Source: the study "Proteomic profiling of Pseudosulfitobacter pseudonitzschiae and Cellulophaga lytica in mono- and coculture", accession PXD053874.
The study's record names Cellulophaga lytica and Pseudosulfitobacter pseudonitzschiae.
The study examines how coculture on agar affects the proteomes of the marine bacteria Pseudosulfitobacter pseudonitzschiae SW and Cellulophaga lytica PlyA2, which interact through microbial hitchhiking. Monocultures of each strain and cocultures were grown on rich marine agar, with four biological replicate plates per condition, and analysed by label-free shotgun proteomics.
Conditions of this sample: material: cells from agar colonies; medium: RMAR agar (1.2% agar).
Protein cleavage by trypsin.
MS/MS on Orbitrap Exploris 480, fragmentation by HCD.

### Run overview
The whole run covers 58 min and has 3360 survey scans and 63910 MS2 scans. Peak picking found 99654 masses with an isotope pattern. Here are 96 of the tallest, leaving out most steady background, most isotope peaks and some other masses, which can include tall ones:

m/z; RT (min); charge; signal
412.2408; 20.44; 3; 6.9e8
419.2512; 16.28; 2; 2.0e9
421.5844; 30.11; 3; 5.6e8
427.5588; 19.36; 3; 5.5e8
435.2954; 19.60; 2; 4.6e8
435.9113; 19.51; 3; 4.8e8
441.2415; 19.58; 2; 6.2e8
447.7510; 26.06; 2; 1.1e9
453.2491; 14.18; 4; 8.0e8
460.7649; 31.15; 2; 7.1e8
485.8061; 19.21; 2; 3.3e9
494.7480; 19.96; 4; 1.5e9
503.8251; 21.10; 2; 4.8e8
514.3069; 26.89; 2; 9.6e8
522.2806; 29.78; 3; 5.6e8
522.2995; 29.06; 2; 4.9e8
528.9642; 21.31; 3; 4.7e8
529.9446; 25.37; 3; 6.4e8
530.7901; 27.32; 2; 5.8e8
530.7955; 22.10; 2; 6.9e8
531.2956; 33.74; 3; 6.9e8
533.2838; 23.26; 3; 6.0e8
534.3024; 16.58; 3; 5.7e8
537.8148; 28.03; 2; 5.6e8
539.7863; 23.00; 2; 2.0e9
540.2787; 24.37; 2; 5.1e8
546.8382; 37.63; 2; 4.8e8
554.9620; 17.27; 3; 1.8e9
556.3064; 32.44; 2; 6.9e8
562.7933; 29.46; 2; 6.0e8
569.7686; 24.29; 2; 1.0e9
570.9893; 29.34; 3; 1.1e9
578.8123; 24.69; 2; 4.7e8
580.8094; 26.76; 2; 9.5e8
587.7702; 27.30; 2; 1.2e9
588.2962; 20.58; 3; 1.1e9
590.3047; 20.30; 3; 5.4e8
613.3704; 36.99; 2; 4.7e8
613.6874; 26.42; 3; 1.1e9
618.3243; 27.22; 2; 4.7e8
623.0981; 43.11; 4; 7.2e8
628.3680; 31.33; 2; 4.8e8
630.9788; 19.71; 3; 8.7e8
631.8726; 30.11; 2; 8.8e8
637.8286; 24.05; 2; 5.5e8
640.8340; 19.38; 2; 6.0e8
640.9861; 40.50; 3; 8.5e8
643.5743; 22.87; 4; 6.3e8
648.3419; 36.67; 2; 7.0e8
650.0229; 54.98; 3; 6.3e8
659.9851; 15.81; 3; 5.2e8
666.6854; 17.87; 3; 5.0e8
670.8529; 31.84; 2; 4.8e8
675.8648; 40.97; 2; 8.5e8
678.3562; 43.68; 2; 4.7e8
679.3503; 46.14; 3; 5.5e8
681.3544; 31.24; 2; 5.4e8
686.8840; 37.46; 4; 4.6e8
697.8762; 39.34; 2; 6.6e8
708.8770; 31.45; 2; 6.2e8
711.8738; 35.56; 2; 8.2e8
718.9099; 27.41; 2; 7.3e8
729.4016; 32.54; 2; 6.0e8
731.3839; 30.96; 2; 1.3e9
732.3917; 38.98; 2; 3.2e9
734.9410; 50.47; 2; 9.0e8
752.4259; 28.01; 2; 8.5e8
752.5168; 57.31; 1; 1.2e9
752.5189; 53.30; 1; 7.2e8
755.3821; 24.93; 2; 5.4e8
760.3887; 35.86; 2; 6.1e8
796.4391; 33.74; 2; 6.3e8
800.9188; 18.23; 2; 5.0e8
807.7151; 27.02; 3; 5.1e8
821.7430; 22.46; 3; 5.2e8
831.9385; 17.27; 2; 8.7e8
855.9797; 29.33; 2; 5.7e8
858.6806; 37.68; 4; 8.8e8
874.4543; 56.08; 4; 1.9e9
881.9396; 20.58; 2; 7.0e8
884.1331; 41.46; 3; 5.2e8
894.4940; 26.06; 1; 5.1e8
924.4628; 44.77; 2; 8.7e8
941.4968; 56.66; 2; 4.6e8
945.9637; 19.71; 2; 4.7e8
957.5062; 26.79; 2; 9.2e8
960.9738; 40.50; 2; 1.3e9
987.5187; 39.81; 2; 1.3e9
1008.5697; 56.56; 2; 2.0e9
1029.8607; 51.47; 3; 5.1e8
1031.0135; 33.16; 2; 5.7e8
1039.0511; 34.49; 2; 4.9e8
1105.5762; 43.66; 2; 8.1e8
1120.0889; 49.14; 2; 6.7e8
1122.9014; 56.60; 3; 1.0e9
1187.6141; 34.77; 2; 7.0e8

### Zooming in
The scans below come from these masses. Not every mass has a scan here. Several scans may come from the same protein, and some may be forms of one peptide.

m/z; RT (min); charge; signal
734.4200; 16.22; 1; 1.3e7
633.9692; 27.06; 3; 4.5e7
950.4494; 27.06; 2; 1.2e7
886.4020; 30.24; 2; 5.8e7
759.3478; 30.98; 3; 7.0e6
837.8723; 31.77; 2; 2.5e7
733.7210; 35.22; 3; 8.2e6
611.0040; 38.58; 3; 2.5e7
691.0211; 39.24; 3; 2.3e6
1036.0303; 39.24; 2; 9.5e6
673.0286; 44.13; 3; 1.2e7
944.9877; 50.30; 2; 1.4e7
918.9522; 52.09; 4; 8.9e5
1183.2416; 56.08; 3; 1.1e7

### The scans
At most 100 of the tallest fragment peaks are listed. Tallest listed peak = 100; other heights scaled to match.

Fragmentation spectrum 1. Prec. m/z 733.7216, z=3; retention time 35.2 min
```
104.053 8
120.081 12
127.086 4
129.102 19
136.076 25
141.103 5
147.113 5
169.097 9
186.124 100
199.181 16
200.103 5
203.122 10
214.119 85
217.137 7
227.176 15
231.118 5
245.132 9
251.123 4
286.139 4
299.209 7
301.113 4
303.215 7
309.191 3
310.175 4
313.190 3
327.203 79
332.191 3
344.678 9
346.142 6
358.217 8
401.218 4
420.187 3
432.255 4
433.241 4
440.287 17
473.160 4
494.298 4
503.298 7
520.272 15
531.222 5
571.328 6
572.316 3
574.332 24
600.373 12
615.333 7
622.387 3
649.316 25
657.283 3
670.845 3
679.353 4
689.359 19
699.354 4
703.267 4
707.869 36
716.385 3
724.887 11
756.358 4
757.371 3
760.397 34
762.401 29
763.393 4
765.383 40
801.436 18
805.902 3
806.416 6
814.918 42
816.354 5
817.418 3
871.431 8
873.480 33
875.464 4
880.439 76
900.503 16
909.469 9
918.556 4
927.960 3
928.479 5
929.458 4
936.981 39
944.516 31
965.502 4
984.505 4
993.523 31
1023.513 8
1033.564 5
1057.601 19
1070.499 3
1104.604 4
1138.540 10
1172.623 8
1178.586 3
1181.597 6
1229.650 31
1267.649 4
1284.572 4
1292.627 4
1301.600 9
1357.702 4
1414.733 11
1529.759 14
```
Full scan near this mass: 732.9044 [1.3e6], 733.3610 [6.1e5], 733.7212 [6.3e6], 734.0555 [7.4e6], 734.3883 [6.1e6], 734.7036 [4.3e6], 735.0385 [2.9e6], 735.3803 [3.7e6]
Fragment matches: {"y1": 147.113, "y2": 303.215, "y3": 432.255, "y4": 503.298, "y5": 574.332, "y6": 689.359, "y7": 760.397, "y8": 873.480, "y9": 944.516, "y10": 1057.601, "y11": 1172.623, "y12": 1229.650, "y12++": 615.333, "y13": 1357.702, "y13++": 679.353, "y14": 1414.733, "y14++": 707.869, "y15": 1529.759, "y15++": 765.383, "y16++": 814.918, "y17++": 880.439, "y18++": 936.981, "y19++": 993.523, "b2": 214.119, "b3": 327.203, "b4": 440.287, "b5": 571.328, "y1-H2O": 129.102, "y13-NH3++": 670.845, "y14-NH3++": 699.354, "y17-H2O++": 871.431, "b3-H2O": 309.191, "b3-NH3": 310.175, "a2": 186.124, "a3": 299.209, "internal LI-CO": 199.181, "internal MV-CO": 203.122, "internal IM-CO": 217.137, "internal LI": 227.176, "internal MV": 231.118, "internal IM": 245.132, "internal GDL": 286.139, "internal DGQ": 301.113, "internal MVD": 346.142, "internal LIM": 358.217, "imm(M)": 104.053}
Best hit: NVLIMVDGQGDLALADAAERK - very high
From: Xylose isomerase domain-containing protein TIM barrel (Celly_1666, F0RAT4)

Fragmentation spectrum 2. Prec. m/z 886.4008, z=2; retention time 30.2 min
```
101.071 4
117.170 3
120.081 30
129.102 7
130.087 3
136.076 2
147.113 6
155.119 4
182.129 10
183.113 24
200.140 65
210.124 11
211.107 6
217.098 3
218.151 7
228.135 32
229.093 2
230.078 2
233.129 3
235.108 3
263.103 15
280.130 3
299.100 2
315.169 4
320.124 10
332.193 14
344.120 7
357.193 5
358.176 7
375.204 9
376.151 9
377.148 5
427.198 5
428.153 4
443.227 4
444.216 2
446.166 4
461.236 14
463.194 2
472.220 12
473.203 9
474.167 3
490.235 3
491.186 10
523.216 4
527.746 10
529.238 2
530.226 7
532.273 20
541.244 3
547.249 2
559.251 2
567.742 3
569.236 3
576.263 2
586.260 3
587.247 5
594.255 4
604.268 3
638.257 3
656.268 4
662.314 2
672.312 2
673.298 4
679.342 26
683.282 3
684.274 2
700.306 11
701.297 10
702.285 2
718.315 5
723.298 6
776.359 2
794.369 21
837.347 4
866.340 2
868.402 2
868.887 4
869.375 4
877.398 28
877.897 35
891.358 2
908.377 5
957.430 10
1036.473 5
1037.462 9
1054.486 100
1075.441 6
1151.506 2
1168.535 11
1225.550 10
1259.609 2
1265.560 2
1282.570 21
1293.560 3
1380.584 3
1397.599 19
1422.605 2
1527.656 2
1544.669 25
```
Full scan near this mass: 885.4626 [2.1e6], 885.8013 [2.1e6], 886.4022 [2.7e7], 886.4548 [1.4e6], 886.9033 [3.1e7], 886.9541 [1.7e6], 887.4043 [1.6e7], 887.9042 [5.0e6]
Fragment matches: {"y1": 147.113, "y2": 218.151, "y3": 332.193, "y4": 461.236, "y5": 532.273, "y6": 679.342, "y7": 794.369, "y8": 957.430, "y9": 1054.486, "y9++": 527.746, "y10": 1168.535, "y11": 1225.550, "y12": 1282.570, "y13": 1397.599, "y14": 1544.669, "b2": 228.135, "b3": 375.204, "b4": 490.235, "b5": 547.249, "b6": 604.268, "b7": 718.315, "y1-H2O": 129.102, "y1-NH3": 130.087, "y3-NH3": 315.169, "y4-H2O": 443.227, "y6-NH3": 662.314, "y7-H2O": 776.359, "y9-H2O": 1036.473, "y9-NH3": 1037.462, "y10-NH3": 1151.506, "y13-NH3": 1380.584, "b2-H2O": 210.124, "b2-NH3": 211.107, "b3-H2O": 357.193, "b3-NH3": 358.176, "b4-H2O": 472.220, "b4-NH3": 473.203, "b5-H2O": 529.238, "b5-NH3": 530.226, "b6-H2O": 586.260, "b6-NH3": 587.247, "b7-H2O": 700.306, "b7-NH3": 701.297, "b10-H2O": 1075.441, "b12-H2O": 1293.560, "b13-H2O": 1422.605, "a1": 101.071, "a2": 200.140, "precursor-H2O++": 877.398, "internal GGN": 229.093, "internal DGG": 230.078, "internal FD-CO": 235.108, "internal FD": 263.103, "internal FDG": 320.124, "internal DGGN": 344.120, "internal PYD": 376.151, "internal FDGG": 377.148, "internal PYDF": 523.216, "internal PYDFA": 594.255, "internal PYDFAE": 723.298, "imm(F)": 120.081, "imm(Y)": 136.076, "precursor-H2O++ isotope": 877.897}
Best hit: QVFDGGNPYDFAENAK - very high
From: Xylose isomerase domain-containing protein TIM barrel (Celly_1666, F0RAT4)

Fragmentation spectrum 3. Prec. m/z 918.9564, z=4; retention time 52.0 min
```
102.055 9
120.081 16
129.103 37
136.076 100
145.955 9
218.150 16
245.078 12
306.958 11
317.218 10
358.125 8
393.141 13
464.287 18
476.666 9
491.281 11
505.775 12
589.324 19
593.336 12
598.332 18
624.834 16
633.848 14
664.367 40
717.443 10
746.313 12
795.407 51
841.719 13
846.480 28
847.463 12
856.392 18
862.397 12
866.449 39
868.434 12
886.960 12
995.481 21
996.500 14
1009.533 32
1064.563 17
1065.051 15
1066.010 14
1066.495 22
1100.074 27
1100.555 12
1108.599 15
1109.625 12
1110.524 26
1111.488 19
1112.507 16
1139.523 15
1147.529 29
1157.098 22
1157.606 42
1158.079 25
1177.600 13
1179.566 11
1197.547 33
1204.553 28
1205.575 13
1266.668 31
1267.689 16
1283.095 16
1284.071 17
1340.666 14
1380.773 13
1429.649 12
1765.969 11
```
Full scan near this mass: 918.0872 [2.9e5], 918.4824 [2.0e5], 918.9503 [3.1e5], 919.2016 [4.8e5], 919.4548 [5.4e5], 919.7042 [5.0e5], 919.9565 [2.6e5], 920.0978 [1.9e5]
Fragment matches: {"y2": 218.150, "y3": 317.218, "y4": 464.287, "y5": 593.336, "y6": 664.367, "y7": 795.407, "y8": 866.449, "y9": 995.481, "y10": 1110.524, "y11": 1197.547, "y20++": 1147.529, "y23++": 1283.095, "b7": 717.443, "b8": 846.480, "b9": 1009.533, "b10": 1108.599, "b11++": 598.332, "b12": 1266.668, "b12++": 633.848, "b19++": 1064.563, "b20++": 1100.074, "b21++": 1157.098, "y1-H2O": 129.103, "b11-H2O++": 589.324, "b12-H2O++": 624.834, "internal DE": 245.078, "internal YND": 393.141, "imm(E)": 102.055, "imm(F)": 120.081, "imm(Y)": 136.076, "b21++ isotope": 1157.606}
Best hit: KLGFTGLEYVSALYNDVKEANYSDEAMAEFVAK - very high
From: Xylose isomerase domain-containing protein TIM barrel (Celly_1666, F0RAT4)

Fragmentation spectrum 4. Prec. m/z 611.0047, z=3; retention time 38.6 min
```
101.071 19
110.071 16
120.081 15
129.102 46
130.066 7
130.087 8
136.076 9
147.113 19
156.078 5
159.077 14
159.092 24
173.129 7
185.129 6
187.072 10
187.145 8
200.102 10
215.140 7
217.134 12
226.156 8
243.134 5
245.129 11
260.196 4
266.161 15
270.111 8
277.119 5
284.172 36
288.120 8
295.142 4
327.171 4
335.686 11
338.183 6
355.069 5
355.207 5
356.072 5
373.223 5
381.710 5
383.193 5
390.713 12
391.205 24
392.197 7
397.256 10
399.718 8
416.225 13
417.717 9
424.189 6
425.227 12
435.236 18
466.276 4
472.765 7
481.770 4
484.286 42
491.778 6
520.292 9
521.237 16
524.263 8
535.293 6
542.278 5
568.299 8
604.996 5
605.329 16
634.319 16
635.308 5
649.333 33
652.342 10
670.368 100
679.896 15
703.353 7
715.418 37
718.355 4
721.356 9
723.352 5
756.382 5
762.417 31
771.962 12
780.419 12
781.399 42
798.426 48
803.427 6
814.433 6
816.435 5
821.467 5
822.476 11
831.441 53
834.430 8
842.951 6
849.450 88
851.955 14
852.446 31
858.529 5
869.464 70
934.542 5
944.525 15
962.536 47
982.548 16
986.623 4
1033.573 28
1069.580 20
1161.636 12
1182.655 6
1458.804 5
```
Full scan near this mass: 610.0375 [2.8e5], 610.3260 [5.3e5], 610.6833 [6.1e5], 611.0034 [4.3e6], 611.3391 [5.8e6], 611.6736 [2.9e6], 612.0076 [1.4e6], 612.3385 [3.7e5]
Fragment matches: {"y1": 147.113, "y2": 284.172, "y3": 397.256, "y4": 484.286, "y5": 670.368, "y5++": 335.686, "y6": 798.426, "y6++": 399.718, "y7": 869.464, "y7++": 435.236, "y8": 982.548, "y8++": 491.778, "y9": 1069.580, "y9++": 535.293, "y10": 1182.655, "y13++": 803.427, "y14++": 851.955, "b2": 226.156, "b3": 373.223, "b4": 520.292, "b5": 649.333, "b6": 762.417, "b6++": 381.710, "b7": 849.450, "b7++": 425.227, "b8": 962.536, "b8++": 481.770, "b9": 1033.573, "b10": 1161.636, "b14++": 842.951, "y1-H2O": 129.102, "y1-NH3": 130.087, "y2-H2O": 266.161, "y4-H2O": 466.276, "y5-NH3++": 327.171, "y6-H2O": 780.419, "y6-NH3": 781.399, "y6-H2O++": 390.713, "y6-NH3++": 391.205, "y7-NH3": 852.446, "b7-H2O": 831.441, "b7-H2O++": 416.225, "b8-H2O": 944.525, "b8-H2O++": 472.765, "b14-NH3++": 834.430, "a8": 934.542, "precursor-H2O+++": 604.996, "precursor-NH3+++": 605.329, "internal LA": 185.129, "internal AQ": 200.102, "internal EL-CO": 215.140, "internal PF-CO": 217.134, "internal EL": 243.134, "internal PF": 245.129, "internal FE": 277.119, "internal FF": 295.142, "internal SLH": 338.183, "internal PFF": 392.197, "internal FFE": 424.189, "internal PFFE": 521.237, "internal WSLH": 524.263, "internal PFFELS": 721.356, "imm(Q)": 101.071, "imm(H)": 110.071, "imm(F)": 120.081, "imm(W)": 159.092}
Best hit: KPFFELSLAQWSLHK - very high
From: Xylose isomerase domain-containing protein TIM barrel (Celly_1666, F0RAT4)

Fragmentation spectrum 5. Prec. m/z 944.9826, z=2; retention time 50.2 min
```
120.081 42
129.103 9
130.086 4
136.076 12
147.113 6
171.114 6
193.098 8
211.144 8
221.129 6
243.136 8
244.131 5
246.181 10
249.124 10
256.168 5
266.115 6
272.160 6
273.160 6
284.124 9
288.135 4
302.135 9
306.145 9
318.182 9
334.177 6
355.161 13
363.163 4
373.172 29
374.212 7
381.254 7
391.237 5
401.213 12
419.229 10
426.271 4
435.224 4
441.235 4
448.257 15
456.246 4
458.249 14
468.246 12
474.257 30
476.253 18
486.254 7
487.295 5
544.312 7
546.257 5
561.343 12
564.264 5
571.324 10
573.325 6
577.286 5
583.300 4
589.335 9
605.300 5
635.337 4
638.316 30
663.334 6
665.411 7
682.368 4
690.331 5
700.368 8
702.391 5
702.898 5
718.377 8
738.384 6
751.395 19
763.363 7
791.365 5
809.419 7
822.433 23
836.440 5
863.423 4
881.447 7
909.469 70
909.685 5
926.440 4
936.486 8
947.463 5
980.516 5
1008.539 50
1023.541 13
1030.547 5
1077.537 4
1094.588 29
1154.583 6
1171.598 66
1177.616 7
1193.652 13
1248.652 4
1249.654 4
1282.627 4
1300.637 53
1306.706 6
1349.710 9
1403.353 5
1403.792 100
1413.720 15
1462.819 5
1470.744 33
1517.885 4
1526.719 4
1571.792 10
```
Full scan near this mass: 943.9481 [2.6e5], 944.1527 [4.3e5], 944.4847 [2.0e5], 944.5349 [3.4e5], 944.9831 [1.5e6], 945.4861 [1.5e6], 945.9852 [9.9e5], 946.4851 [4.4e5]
Fragment matches: {"y1": 147.113, "y2": 246.181, "y5": 638.316, "y6": 751.395, "y7": 822.433, "y8": 909.469, "y9": 1008.539, "y10": 1171.598, "y11": 1300.637, "y12": 1413.720, "y13": 1470.744, "y14": 1571.792, "b2": 171.114, "b3": 318.182, "b4": 419.229, "b5": 476.253, "b6": 589.335, "b7": 718.377, "b8": 881.447, "b9": 980.516, "y1-H2O": 129.103, "y1-NH3": 130.086, "y10-NH3": 1154.583, "y11-H2O": 1282.627, "b4-H2O": 401.213, "b6-H2O": 571.324, "b7-H2O": 700.368, "b8-H2O": 863.423, "a4": 391.237, "a5": 448.257, "a6": 561.343, "precursor-NH3++": 936.486, "internal FT-CO": 221.129, "internal LE": 243.136, "internal FT": 249.124, "internal TGL": 272.160, "internal GFT-H2O": 288.135, "internal GFT": 306.145, "internal GFTG": 363.163, "internal SALY": 435.224, "imm(F)": 120.081, "imm(Y)": 136.076}
Best hit: LGFTGLEYVSALYNDVK - high
From: Xylose isomerase domain-containing protein TIM barrel (Celly_1666, F0RAT4)

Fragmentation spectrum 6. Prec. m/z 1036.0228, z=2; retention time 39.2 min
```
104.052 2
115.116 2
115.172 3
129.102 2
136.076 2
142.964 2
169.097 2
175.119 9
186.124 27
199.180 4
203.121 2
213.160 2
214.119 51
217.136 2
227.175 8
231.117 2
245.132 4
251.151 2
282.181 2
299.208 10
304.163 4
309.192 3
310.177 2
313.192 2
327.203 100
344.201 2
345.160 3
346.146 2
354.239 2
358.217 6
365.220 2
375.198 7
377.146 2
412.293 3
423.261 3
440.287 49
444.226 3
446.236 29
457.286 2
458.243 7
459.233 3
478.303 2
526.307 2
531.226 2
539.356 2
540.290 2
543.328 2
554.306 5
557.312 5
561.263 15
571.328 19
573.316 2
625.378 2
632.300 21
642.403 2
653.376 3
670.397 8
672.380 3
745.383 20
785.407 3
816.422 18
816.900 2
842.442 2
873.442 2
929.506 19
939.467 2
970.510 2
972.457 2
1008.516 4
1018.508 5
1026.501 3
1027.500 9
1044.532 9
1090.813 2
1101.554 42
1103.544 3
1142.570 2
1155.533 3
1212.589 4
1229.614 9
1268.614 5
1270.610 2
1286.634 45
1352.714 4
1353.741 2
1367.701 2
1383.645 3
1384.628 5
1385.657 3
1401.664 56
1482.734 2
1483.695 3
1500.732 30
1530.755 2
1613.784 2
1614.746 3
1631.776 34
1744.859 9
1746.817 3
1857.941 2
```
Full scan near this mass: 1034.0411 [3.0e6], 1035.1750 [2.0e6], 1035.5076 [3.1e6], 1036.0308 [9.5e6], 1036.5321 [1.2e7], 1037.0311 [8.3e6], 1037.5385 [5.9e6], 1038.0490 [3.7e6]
Compared with scan 1, this peptide measures about 128.11 Da lighter. The peaks in common include that scan's b2, b3, b4 and b5. Shifted by that mass: that scan's y7 to 632.300 (y6 here), y8 to 745.383 (y7 here), y9 to 816.422 (y8 here), y10 to 929.506 (y9 here), y11 to 1044.532 (y10 here).
Fragment matches: {"y1": 175.119, "y2": 304.163, "y3": 375.198, "y4": 446.236, "y5": 561.263, "y6": 632.300, "y7": 745.383, "y8": 816.422, "y9": 929.506, "y10": 1044.532, "y11": 1101.554, "y12": 1229.614, "y13": 1286.634, "y14": 1401.664, "y15": 1500.732, "y16": 1631.776, "y17": 1744.859, "y18": 1857.941, "b2": 214.119, "b3": 327.203, "b4": 440.287, "b5": 571.328, "b6": 670.397, "b8": 842.442, "b9": 970.510, "y12-NH3": 1212.589, "y13-H2O": 1268.614, "y14-H2O": 1383.645, "y14-NH3": 1384.628, "y15-NH3": 1483.695, "y16-NH3": 1614.746, "b3-H2O": 309.192, "b3-NH3": 310.177, "b4-NH3": 423.261, "b5-NH3": 554.306, "b6-NH3": 653.376, "a2": 186.124, "a3": 299.208, "a4": 412.293, "a6": 642.403, "internal LI-CO": 199.180, "internal MV-CO": 203.121, "internal VL": 213.160, "internal IM-CO": 217.136, "internal LI": 227.175, "internal MV": 231.117, "internal IM": 245.132, "internal IMV": 344.201, "internal MVD": 346.146, "internal LIM": 358.217, "internal VLIM": 457.286, "imm(M)": 104.052}
Best hit: NVLIMVDGQGDLALADAAER - high
From: Xylose isomerase domain-containing protein TIM barrel (Celly_1666, F0RAT4)

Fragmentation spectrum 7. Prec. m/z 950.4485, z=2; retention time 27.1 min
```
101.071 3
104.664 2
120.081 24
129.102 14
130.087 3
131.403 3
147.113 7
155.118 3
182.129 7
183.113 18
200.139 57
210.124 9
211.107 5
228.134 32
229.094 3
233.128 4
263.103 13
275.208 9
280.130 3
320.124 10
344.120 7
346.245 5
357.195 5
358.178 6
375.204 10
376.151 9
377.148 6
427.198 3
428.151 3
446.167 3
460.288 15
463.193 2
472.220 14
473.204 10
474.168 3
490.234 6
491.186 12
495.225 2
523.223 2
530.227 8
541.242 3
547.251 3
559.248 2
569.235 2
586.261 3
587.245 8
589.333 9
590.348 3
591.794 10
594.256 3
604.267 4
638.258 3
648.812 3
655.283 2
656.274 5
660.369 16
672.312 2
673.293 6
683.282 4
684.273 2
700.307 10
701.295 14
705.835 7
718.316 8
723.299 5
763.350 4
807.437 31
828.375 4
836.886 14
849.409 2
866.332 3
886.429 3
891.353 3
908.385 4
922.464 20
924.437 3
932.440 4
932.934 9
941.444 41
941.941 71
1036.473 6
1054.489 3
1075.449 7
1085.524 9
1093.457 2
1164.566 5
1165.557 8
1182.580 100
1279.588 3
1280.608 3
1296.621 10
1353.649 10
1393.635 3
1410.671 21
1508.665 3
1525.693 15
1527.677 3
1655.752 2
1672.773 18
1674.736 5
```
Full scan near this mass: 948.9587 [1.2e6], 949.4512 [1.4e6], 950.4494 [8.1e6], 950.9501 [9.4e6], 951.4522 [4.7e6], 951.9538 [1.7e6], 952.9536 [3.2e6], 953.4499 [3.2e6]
Against scan 2, the neutral mass is about 128.10 Da heavier. The peaks in common include that scan's b2, b3, b4, b5, b6, b7 and y1. Moved by the same mass: that scan's y2 to 346.245 (y3 here), y3 to 460.288 (y4 here), y4 to 589.333 (y5 here), y5 to 660.369 (y6 here), y6 to 807.437 (y7 here).
Fragment matches: {"y1": 147.113, "y2": 275.208, "y3": 346.245, "y4": 460.288, "y5": 589.333, "y6": 660.369, "y7": 807.437, "y8": 922.464, "y9": 1085.524, "y10": 1182.580, "y10++": 591.794, "y11": 1296.621, "y11++": 648.812, "y12": 1353.649, "y13": 1410.671, "y13++": 705.835, "y14": 1525.693, "y14++": 763.350, "y15": 1672.773, "y15++": 836.886, "b2": 228.134, "b3": 375.204, "b4": 490.234, "b5": 547.251, "b6": 604.267, "b7": 718.316, "b10": 1093.457, "y1-H2O": 129.102, "y1-NH3": 130.087, "y10-H2O": 1164.566, "y10-NH3": 1165.557, "y11-NH3": 1279.588, "y13-NH3": 1393.635, "y14-NH3": 1508.665, "y15-NH3++": 828.375, "b2-H2O": 210.124, "b2-NH3": 211.107, "b3-H2O": 357.195, "b3-NH3": 358.178, "b4-H2O": 472.220, "b4-NH3": 473.204, "b5-NH3": 530.227, "b6-H2O": 586.261, "b6-NH3": 587.245, "b7-H2O": 700.307, "b7-NH3": 701.295, "b10-H2O": 1075.449, "a1": 101.071, "a2": 200.139, "precursor-H2O++": 941.444, "precursor-NH3++": 941.941, "internal GGN": 229.094, "internal FD": 263.103, "internal FDG": 320.124, "internal DGGN": 344.120, "internal PYD": 376.151, "internal FDGG": 377.148, "internal PYDF": 523.223, "internal PYDFA": 594.256, "internal PYDFAE": 723.299, "imm(F)": 120.081}
Best hit: QVFDGGNPYDFAENAKK - very high
From: Xylose isomerase domain-containing protein TIM barrel (Celly_1666, F0RAT4)

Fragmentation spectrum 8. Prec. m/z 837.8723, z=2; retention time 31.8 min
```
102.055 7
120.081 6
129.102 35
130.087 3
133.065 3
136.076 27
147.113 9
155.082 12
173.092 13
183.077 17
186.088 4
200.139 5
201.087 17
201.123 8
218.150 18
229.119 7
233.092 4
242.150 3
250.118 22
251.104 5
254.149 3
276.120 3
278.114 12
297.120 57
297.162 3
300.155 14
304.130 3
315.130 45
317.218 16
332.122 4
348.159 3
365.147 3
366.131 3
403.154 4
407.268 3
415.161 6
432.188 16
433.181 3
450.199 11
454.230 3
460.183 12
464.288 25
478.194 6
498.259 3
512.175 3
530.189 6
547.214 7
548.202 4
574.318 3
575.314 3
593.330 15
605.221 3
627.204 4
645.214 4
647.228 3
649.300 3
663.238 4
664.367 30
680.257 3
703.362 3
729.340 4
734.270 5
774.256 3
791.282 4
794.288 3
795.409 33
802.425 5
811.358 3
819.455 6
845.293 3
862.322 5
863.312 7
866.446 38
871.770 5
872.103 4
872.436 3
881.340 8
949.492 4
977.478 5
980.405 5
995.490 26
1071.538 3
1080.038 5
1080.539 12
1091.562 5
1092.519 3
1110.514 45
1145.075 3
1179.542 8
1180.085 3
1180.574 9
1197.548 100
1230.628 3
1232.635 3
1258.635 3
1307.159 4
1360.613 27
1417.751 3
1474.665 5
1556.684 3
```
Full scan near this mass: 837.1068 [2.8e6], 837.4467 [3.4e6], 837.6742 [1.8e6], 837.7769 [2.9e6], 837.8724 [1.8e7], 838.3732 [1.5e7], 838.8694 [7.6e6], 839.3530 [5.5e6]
Relative to scan 3, this peptide measures about 1998.07 Da lighter. The peaks in common include that scan's y4, y5, y6, y7, y8, y9, y10 and y11.
Fragment matches: {"y1": 147.113, "y2": 218.150, "y3": 317.218, "y4": 464.288, "y5": 593.330, "y6": 664.367, "y7": 795.409, "y8": 866.446, "y9": 995.490, "y10": 1110.514, "y11": 1197.548, "y12": 1360.613, "y13": 1474.665, "b2": 201.087, "b3": 315.130, "b4": 478.194, "b6": 680.257, "y1-H2O": 129.102, "y1-NH3": 130.087, "y2-H2O": 200.139, "y2-NH3": 201.123, "y5-H2O": 575.314, "y9-H2O": 977.478, "y11-H2O": 1179.542, "b2-H2O": 183.077, "b3-H2O": 297.120, "b4-H2O": 460.183, "b5-H2O": 547.214, "b5-NH3": 548.202, "b7-H2O": 791.282, "b8-H2O": 862.322, "b8-NH3": 863.312, "a1": 102.055, "a2": 173.092, "a4": 450.199, "internal AN": 186.088, "internal YS-H2O": 233.092, "internal NY-CO": 250.118, "internal YS": 251.104, "internal NY": 278.114, "internal AEF": 348.159, "internal NYS": 365.147, "internal YSD": 366.131, "imm(F)": 120.081, "imm(Y)": 136.076}
Best hit: EANYSDEAMAEFVAK - very high
From: Xylose isomerase domain-containing protein TIM barrel (Celly_1666, F0RAT4)

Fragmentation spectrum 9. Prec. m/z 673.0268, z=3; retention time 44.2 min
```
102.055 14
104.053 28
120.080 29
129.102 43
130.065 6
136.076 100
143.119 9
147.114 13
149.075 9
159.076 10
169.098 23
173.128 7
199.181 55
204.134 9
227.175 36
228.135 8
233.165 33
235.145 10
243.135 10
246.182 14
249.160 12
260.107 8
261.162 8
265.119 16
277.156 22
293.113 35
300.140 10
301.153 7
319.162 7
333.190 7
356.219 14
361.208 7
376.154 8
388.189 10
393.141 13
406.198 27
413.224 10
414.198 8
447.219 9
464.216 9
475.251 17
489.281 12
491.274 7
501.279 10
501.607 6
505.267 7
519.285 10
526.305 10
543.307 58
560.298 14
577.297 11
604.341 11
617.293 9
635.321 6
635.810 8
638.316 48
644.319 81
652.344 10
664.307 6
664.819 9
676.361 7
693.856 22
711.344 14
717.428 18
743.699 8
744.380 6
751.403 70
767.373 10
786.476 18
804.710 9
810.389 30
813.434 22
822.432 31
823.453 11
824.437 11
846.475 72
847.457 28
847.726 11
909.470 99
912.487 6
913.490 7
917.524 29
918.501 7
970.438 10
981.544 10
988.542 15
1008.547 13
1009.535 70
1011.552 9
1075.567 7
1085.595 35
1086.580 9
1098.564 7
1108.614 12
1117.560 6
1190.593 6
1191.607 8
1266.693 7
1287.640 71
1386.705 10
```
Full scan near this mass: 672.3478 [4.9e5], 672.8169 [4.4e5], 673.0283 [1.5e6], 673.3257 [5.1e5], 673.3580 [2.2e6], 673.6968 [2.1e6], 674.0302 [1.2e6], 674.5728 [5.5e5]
Compared with scan 5, this peptide measures about 128.11 Da heavier. Shared peaks include scan 5's y1, y2, y5, y6, y7, y8 and y9. Shifted by that mass: that scan's b6 to 717.428 (b7 here), b7 to 846.475 (b8 here), b8 to 1009.535 (b9 here), b9 to 1108.614 (b10 here).
Fragment matches: {"y1": 147.114, "y2": 246.182, "y3": 361.208, "y4": 475.251, "y5": 638.316, "y6": 751.403, "y7": 822.432, "y8": 909.470, "y9": 1008.547, "b6": 604.341, "b7": 717.428, "b8": 846.475, "b9": 1009.535, "b9++": 505.267, "b10": 1108.614, "b12": 1266.693, "y1-H2O": 129.102, "y10-H2O++": 577.297, "a9": 981.544, "internal LEY-H2O": 388.189, "internal YND": 393.141, "internal LEY": 406.198, "imm(E)": 102.055, "imm(F)": 120.080, "imm(Y)": 136.076}
Best hit: KLGFTGLEYVSALYNDVK - very high
From: Xylose isomerase domain-containing protein TIM barrel (Celly_1666, F0RAT4)

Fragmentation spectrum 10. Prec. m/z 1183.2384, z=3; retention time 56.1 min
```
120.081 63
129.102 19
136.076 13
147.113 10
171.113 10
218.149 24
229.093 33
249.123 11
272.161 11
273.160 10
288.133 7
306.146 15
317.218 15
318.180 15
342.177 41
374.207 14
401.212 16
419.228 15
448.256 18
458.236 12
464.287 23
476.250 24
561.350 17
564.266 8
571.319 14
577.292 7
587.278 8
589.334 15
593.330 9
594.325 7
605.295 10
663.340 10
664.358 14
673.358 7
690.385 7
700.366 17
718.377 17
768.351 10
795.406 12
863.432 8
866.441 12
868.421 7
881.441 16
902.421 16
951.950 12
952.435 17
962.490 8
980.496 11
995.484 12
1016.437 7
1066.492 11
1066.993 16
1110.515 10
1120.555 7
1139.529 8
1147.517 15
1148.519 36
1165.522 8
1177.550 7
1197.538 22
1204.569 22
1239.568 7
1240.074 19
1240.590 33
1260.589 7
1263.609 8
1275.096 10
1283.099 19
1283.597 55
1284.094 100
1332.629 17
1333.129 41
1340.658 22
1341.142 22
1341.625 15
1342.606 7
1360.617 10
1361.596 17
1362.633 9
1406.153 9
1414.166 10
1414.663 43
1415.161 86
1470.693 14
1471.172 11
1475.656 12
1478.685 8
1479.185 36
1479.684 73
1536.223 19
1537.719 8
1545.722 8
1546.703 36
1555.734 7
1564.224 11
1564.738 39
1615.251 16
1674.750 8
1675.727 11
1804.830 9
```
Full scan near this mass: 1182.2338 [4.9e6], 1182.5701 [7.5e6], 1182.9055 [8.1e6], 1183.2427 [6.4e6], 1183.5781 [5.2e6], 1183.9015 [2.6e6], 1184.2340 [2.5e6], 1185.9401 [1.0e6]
Fragment matches: {"y1": 147.113, "y2": 218.149, "y3": 317.218, "y4": 464.287, "y5": 593.330, "y6": 664.358, "y7": 795.406, "y8": 866.441, "y9": 995.484, "y10": 1110.515, "y11": 1197.538, "y12": 1360.617, "y13": 1475.656, "y14": 1546.703, "y15": 1675.727, "y16++": 902.421, "y17++": 951.950, "y19++": 1066.492, "y21++": 1204.569, "y22++": 1240.074, "y23++": 1283.597, "y24++": 1333.129, "y25++": 1414.663, "y26++": 1479.185, "y28++": 1564.224, "b2": 171.113, "b3": 318.180, "b4": 419.228, "b5": 476.250, "b6": 589.334, "b7": 718.377, "b8": 881.441, "b9": 980.496, "b29++": 1615.251, "y1-H2O": 129.102, "y12-H2O": 1342.606, "y23-NH3++": 1275.096, "y25-NH3++": 1406.153, "y28-NH3++": 1555.734, "b4-H2O": 401.212, "b5-H2O": 458.236, "b6-H2O": 571.319, "b7-H2O": 700.366, "b8-H2O": 863.432, "b9-H2O": 962.490, "b11-H2O": 1120.555, "a5": 448.256, "a7": 690.385, "internal FT": 249.123, "internal TGL": 272.161, "internal GFT-H2O": 288.133, "internal GFT": 306.146, "imm(F)": 120.081, "imm(Y)": 136.076, "y19++ isotope": 1066.993, "y23++ isotope": 1284.094, "y25++ isotope": 1415.161, "y26++ isotope": 1479.684, "y28++ isotope": 1564.738}
Best hit: LGFTGLEYVSALYNDVKEAN[Deamidated]YSDEAMAEFVAK with an M+2 precursor - moderate; alternatively LGFTGLEYVSALYNDVKEANYSDEAMAEFVAK with an M+3 precursor - very low
Either deamidation, or the instrument picked a heavier isotope.
From: Xylose isomerase domain-containing protein TIM barrel (Celly_1666, F0RAT4)

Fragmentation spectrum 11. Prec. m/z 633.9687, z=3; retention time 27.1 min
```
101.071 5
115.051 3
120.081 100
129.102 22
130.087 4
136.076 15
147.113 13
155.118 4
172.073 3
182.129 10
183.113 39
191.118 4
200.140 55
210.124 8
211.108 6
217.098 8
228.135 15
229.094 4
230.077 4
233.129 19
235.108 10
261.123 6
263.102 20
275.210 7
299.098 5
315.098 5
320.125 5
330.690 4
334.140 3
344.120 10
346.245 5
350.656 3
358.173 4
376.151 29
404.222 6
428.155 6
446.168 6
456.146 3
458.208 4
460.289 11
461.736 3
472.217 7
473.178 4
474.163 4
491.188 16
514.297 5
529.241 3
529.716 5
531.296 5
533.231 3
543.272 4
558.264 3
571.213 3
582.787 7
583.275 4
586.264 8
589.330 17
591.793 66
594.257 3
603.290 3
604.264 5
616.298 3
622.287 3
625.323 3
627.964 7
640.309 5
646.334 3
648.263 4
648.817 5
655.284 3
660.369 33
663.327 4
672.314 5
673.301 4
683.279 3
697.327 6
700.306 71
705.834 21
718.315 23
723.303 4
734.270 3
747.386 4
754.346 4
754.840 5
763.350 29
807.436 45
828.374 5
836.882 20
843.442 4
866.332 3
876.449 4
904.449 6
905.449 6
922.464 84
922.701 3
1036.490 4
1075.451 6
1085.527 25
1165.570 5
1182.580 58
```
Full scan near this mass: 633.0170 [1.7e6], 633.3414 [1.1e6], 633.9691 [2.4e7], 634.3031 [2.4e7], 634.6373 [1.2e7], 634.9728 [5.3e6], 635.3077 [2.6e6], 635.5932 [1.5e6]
Same neutral mass as scan 7, at another charge and at about the same time. Shared peaks include scan 7's y8, y9, y10, y10++, y11++, y13++, y14++ and y15++.
Fragment matches: {"y1": 147.113, "y2": 275.210, "y3": 346.245, "y4": 460.289, "y5": 589.330, "y6": 660.369, "y6++": 330.690, "y7": 807.436, "y7++": 404.222, "y8": 922.464, "y8++": 461.736, "y9": 1085.527, "y9++": 543.272, "y10": 1182.580, "y10++": 591.793, "y11++": 648.817, "y13++": 705.834, "y14++": 763.350, "y15++": 836.882, "b2": 228.135, "b7": 718.315, "y1-H2O": 129.102, "y1-NH3": 130.087, "y8-H2O": 904.449, "y10-H2O++": 582.787, "y10-NH3++": 583.275, "y13-NH3++": 697.327, "y14-H2O++": 754.346, "y14-NH3++": 754.840, "y15-NH3++": 828.374, "b2-H2O": 210.124, "b2-NH3": 211.108, "b3-NH3": 358.173, "b4-H2O": 472.217, "b5-H2O": 529.241, "b6-H2O": 586.264, "b7-H2O": 700.306, "b10-H2O": 1075.451, "a1": 101.071, "a2": 200.140, "precursor-H2O+++": 627.964, "internal GG": 115.051, "internal GN": 172.073, "internal GGN": 229.094, "internal DGG": 230.077, "internal PY-CO": 233.129, "internal FD-CO": 235.108, "internal PY": 261.123, "internal FD": 263.102, "internal FDG": 320.125, "internal DFA": 334.140, "internal DGGN": 344.120, "internal PYD": 376.151, "internal PYDFA": 594.257, "internal PYDFAE": 723.303, "imm(F)": 120.081, "imm(Y)": 136.076, "y8-H2O isotope": 905.449}
Best hit: QVFDGGNPYDFAENAKK - very high
From: Xylose isomerase domain-containing protein TIM barrel (Celly_1666, F0RAT4)

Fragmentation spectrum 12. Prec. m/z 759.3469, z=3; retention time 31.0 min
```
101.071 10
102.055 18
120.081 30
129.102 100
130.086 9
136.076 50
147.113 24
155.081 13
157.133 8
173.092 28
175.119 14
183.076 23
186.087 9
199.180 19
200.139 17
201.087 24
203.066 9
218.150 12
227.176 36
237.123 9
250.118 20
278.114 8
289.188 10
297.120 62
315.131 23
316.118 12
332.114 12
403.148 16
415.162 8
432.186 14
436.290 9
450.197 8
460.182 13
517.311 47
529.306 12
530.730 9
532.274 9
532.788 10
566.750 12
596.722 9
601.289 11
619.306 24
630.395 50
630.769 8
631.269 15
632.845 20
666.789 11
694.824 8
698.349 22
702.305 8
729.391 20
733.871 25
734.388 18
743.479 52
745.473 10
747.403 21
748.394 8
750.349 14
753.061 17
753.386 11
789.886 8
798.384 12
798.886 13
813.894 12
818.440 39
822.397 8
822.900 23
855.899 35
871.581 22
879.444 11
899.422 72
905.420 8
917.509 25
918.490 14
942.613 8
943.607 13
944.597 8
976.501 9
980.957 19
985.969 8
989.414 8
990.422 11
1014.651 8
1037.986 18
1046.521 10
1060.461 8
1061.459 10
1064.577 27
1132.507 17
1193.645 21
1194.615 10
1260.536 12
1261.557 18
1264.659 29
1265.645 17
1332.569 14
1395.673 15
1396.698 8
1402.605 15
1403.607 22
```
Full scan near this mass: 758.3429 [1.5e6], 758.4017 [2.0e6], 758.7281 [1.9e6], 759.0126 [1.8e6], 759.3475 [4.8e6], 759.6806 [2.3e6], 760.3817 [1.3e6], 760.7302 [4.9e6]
Fragment matches: {"y1": 147.113, "y2": 218.150, "y3": 289.188, "y5": 532.274, "y6": 619.306, "y7": 747.403, "y8": 818.440, "y9": 917.509, "y10": 1064.577, "y10++": 532.788, "y12": 1264.659, "y13++": 698.349, "y14++": 733.871, "y15++": 798.384, "y16++": 855.899, "y17++": 899.422, "y18++": 980.957, "y19++": 1037.986, "b2": 201.087, "b3": 315.131, "y1-H2O": 129.102, "y1-NH3": 130.086, "y2-H2O": 200.139, "y6-H2O": 601.289, "y7-H2O": 729.391, "y15-NH3++": 789.886, "b2-H2O": 183.076, "b3-H2O": 297.120, "b4-H2O": 460.182, "a1": 102.055, "a2": 173.092, "internal AN": 186.087, "internal SD": 203.066, "internal NY-CO": 250.118, "internal NY": 278.114, "internal SDEA": 403.148, "imm(F)": 120.081, "imm(Y)": 136.076, "y15++ isotope": 798.886}
Best hit: EANYSDEAMAEFVAKSNEAAK with an M+1 precursor - very high
From: Xylose isomerase domain-containing protein TIM barrel (Celly_1666, F0RAT4)

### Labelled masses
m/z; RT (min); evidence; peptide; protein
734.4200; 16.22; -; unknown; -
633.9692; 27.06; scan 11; QVFDGGNPYDFAENAKK; Xylose isomerase domain-containing protein TIM barrel (F0RAT4)
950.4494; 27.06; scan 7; QVFDGGNPYDFAENAKK; Xylose isomerase domain-containing protein TIM barrel (F0RAT4)
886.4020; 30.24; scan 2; QVFDGGNPYDFAENAK; Xylose isomerase domain-containing protein TIM barrel (F0RAT4)
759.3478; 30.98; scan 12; EANYSDEAMAEFVAKSNEAAK with an M+1 precursor; Xylose isomerase domain-containing protein TIM barrel (F0RAT4)
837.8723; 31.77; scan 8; EANYSDEAMAEFVAK; Xylose isomerase domain-containing protein TIM barrel (F0RAT4)
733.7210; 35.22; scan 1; NVLIMVDGQGDLALADAAERK; Xylose isomerase domain-containing protein TIM barrel (F0RAT4)
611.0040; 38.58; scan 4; KPFFELSLAQWSLHK; Xylose isomerase domain-containing protein TIM barrel (F0RAT4)
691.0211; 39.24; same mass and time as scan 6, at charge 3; NVLIMVDGQGDLALADAAER; Xylose isomerase domain-containing protein TIM barrel (F0RAT4)
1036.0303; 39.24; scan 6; NVLIMVDGQGDLALADAAER; Xylose isomerase domain-containing protein TIM barrel (F0RAT4)
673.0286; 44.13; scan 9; KLGFTGLEYVSALYNDVK; Xylose isomerase domain-containing protein TIM barrel (F0RAT4)
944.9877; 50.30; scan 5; LGFTGLEYVSALYNDVK; Xylose isomerase domain-containing protein TIM barrel (F0RAT4)
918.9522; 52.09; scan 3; KLGFTGLEYVSALYNDVKEANYSDEAMAEFVAK; Xylose isomerase domain-containing protein TIM barrel (F0RAT4)
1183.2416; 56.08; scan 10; LGFTGLEYVSALYNDVKEAN[Deamidated]YSDEAMAEFVAK with an M+2 precursor (uncertain); Xylose isomerase domain-containing protein TIM barrel (F0RAT4)

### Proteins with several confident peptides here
- Scans 1, 2, 3, 4, 5, 6, 7, 8, 9, 10, 11 and 12: 11 peptides of Xylose isomerase domain-containing protein TIM barrel (Celly_1666, F0RAT4). These scans cover residues 48-117 and 123-143 of its 329 residues.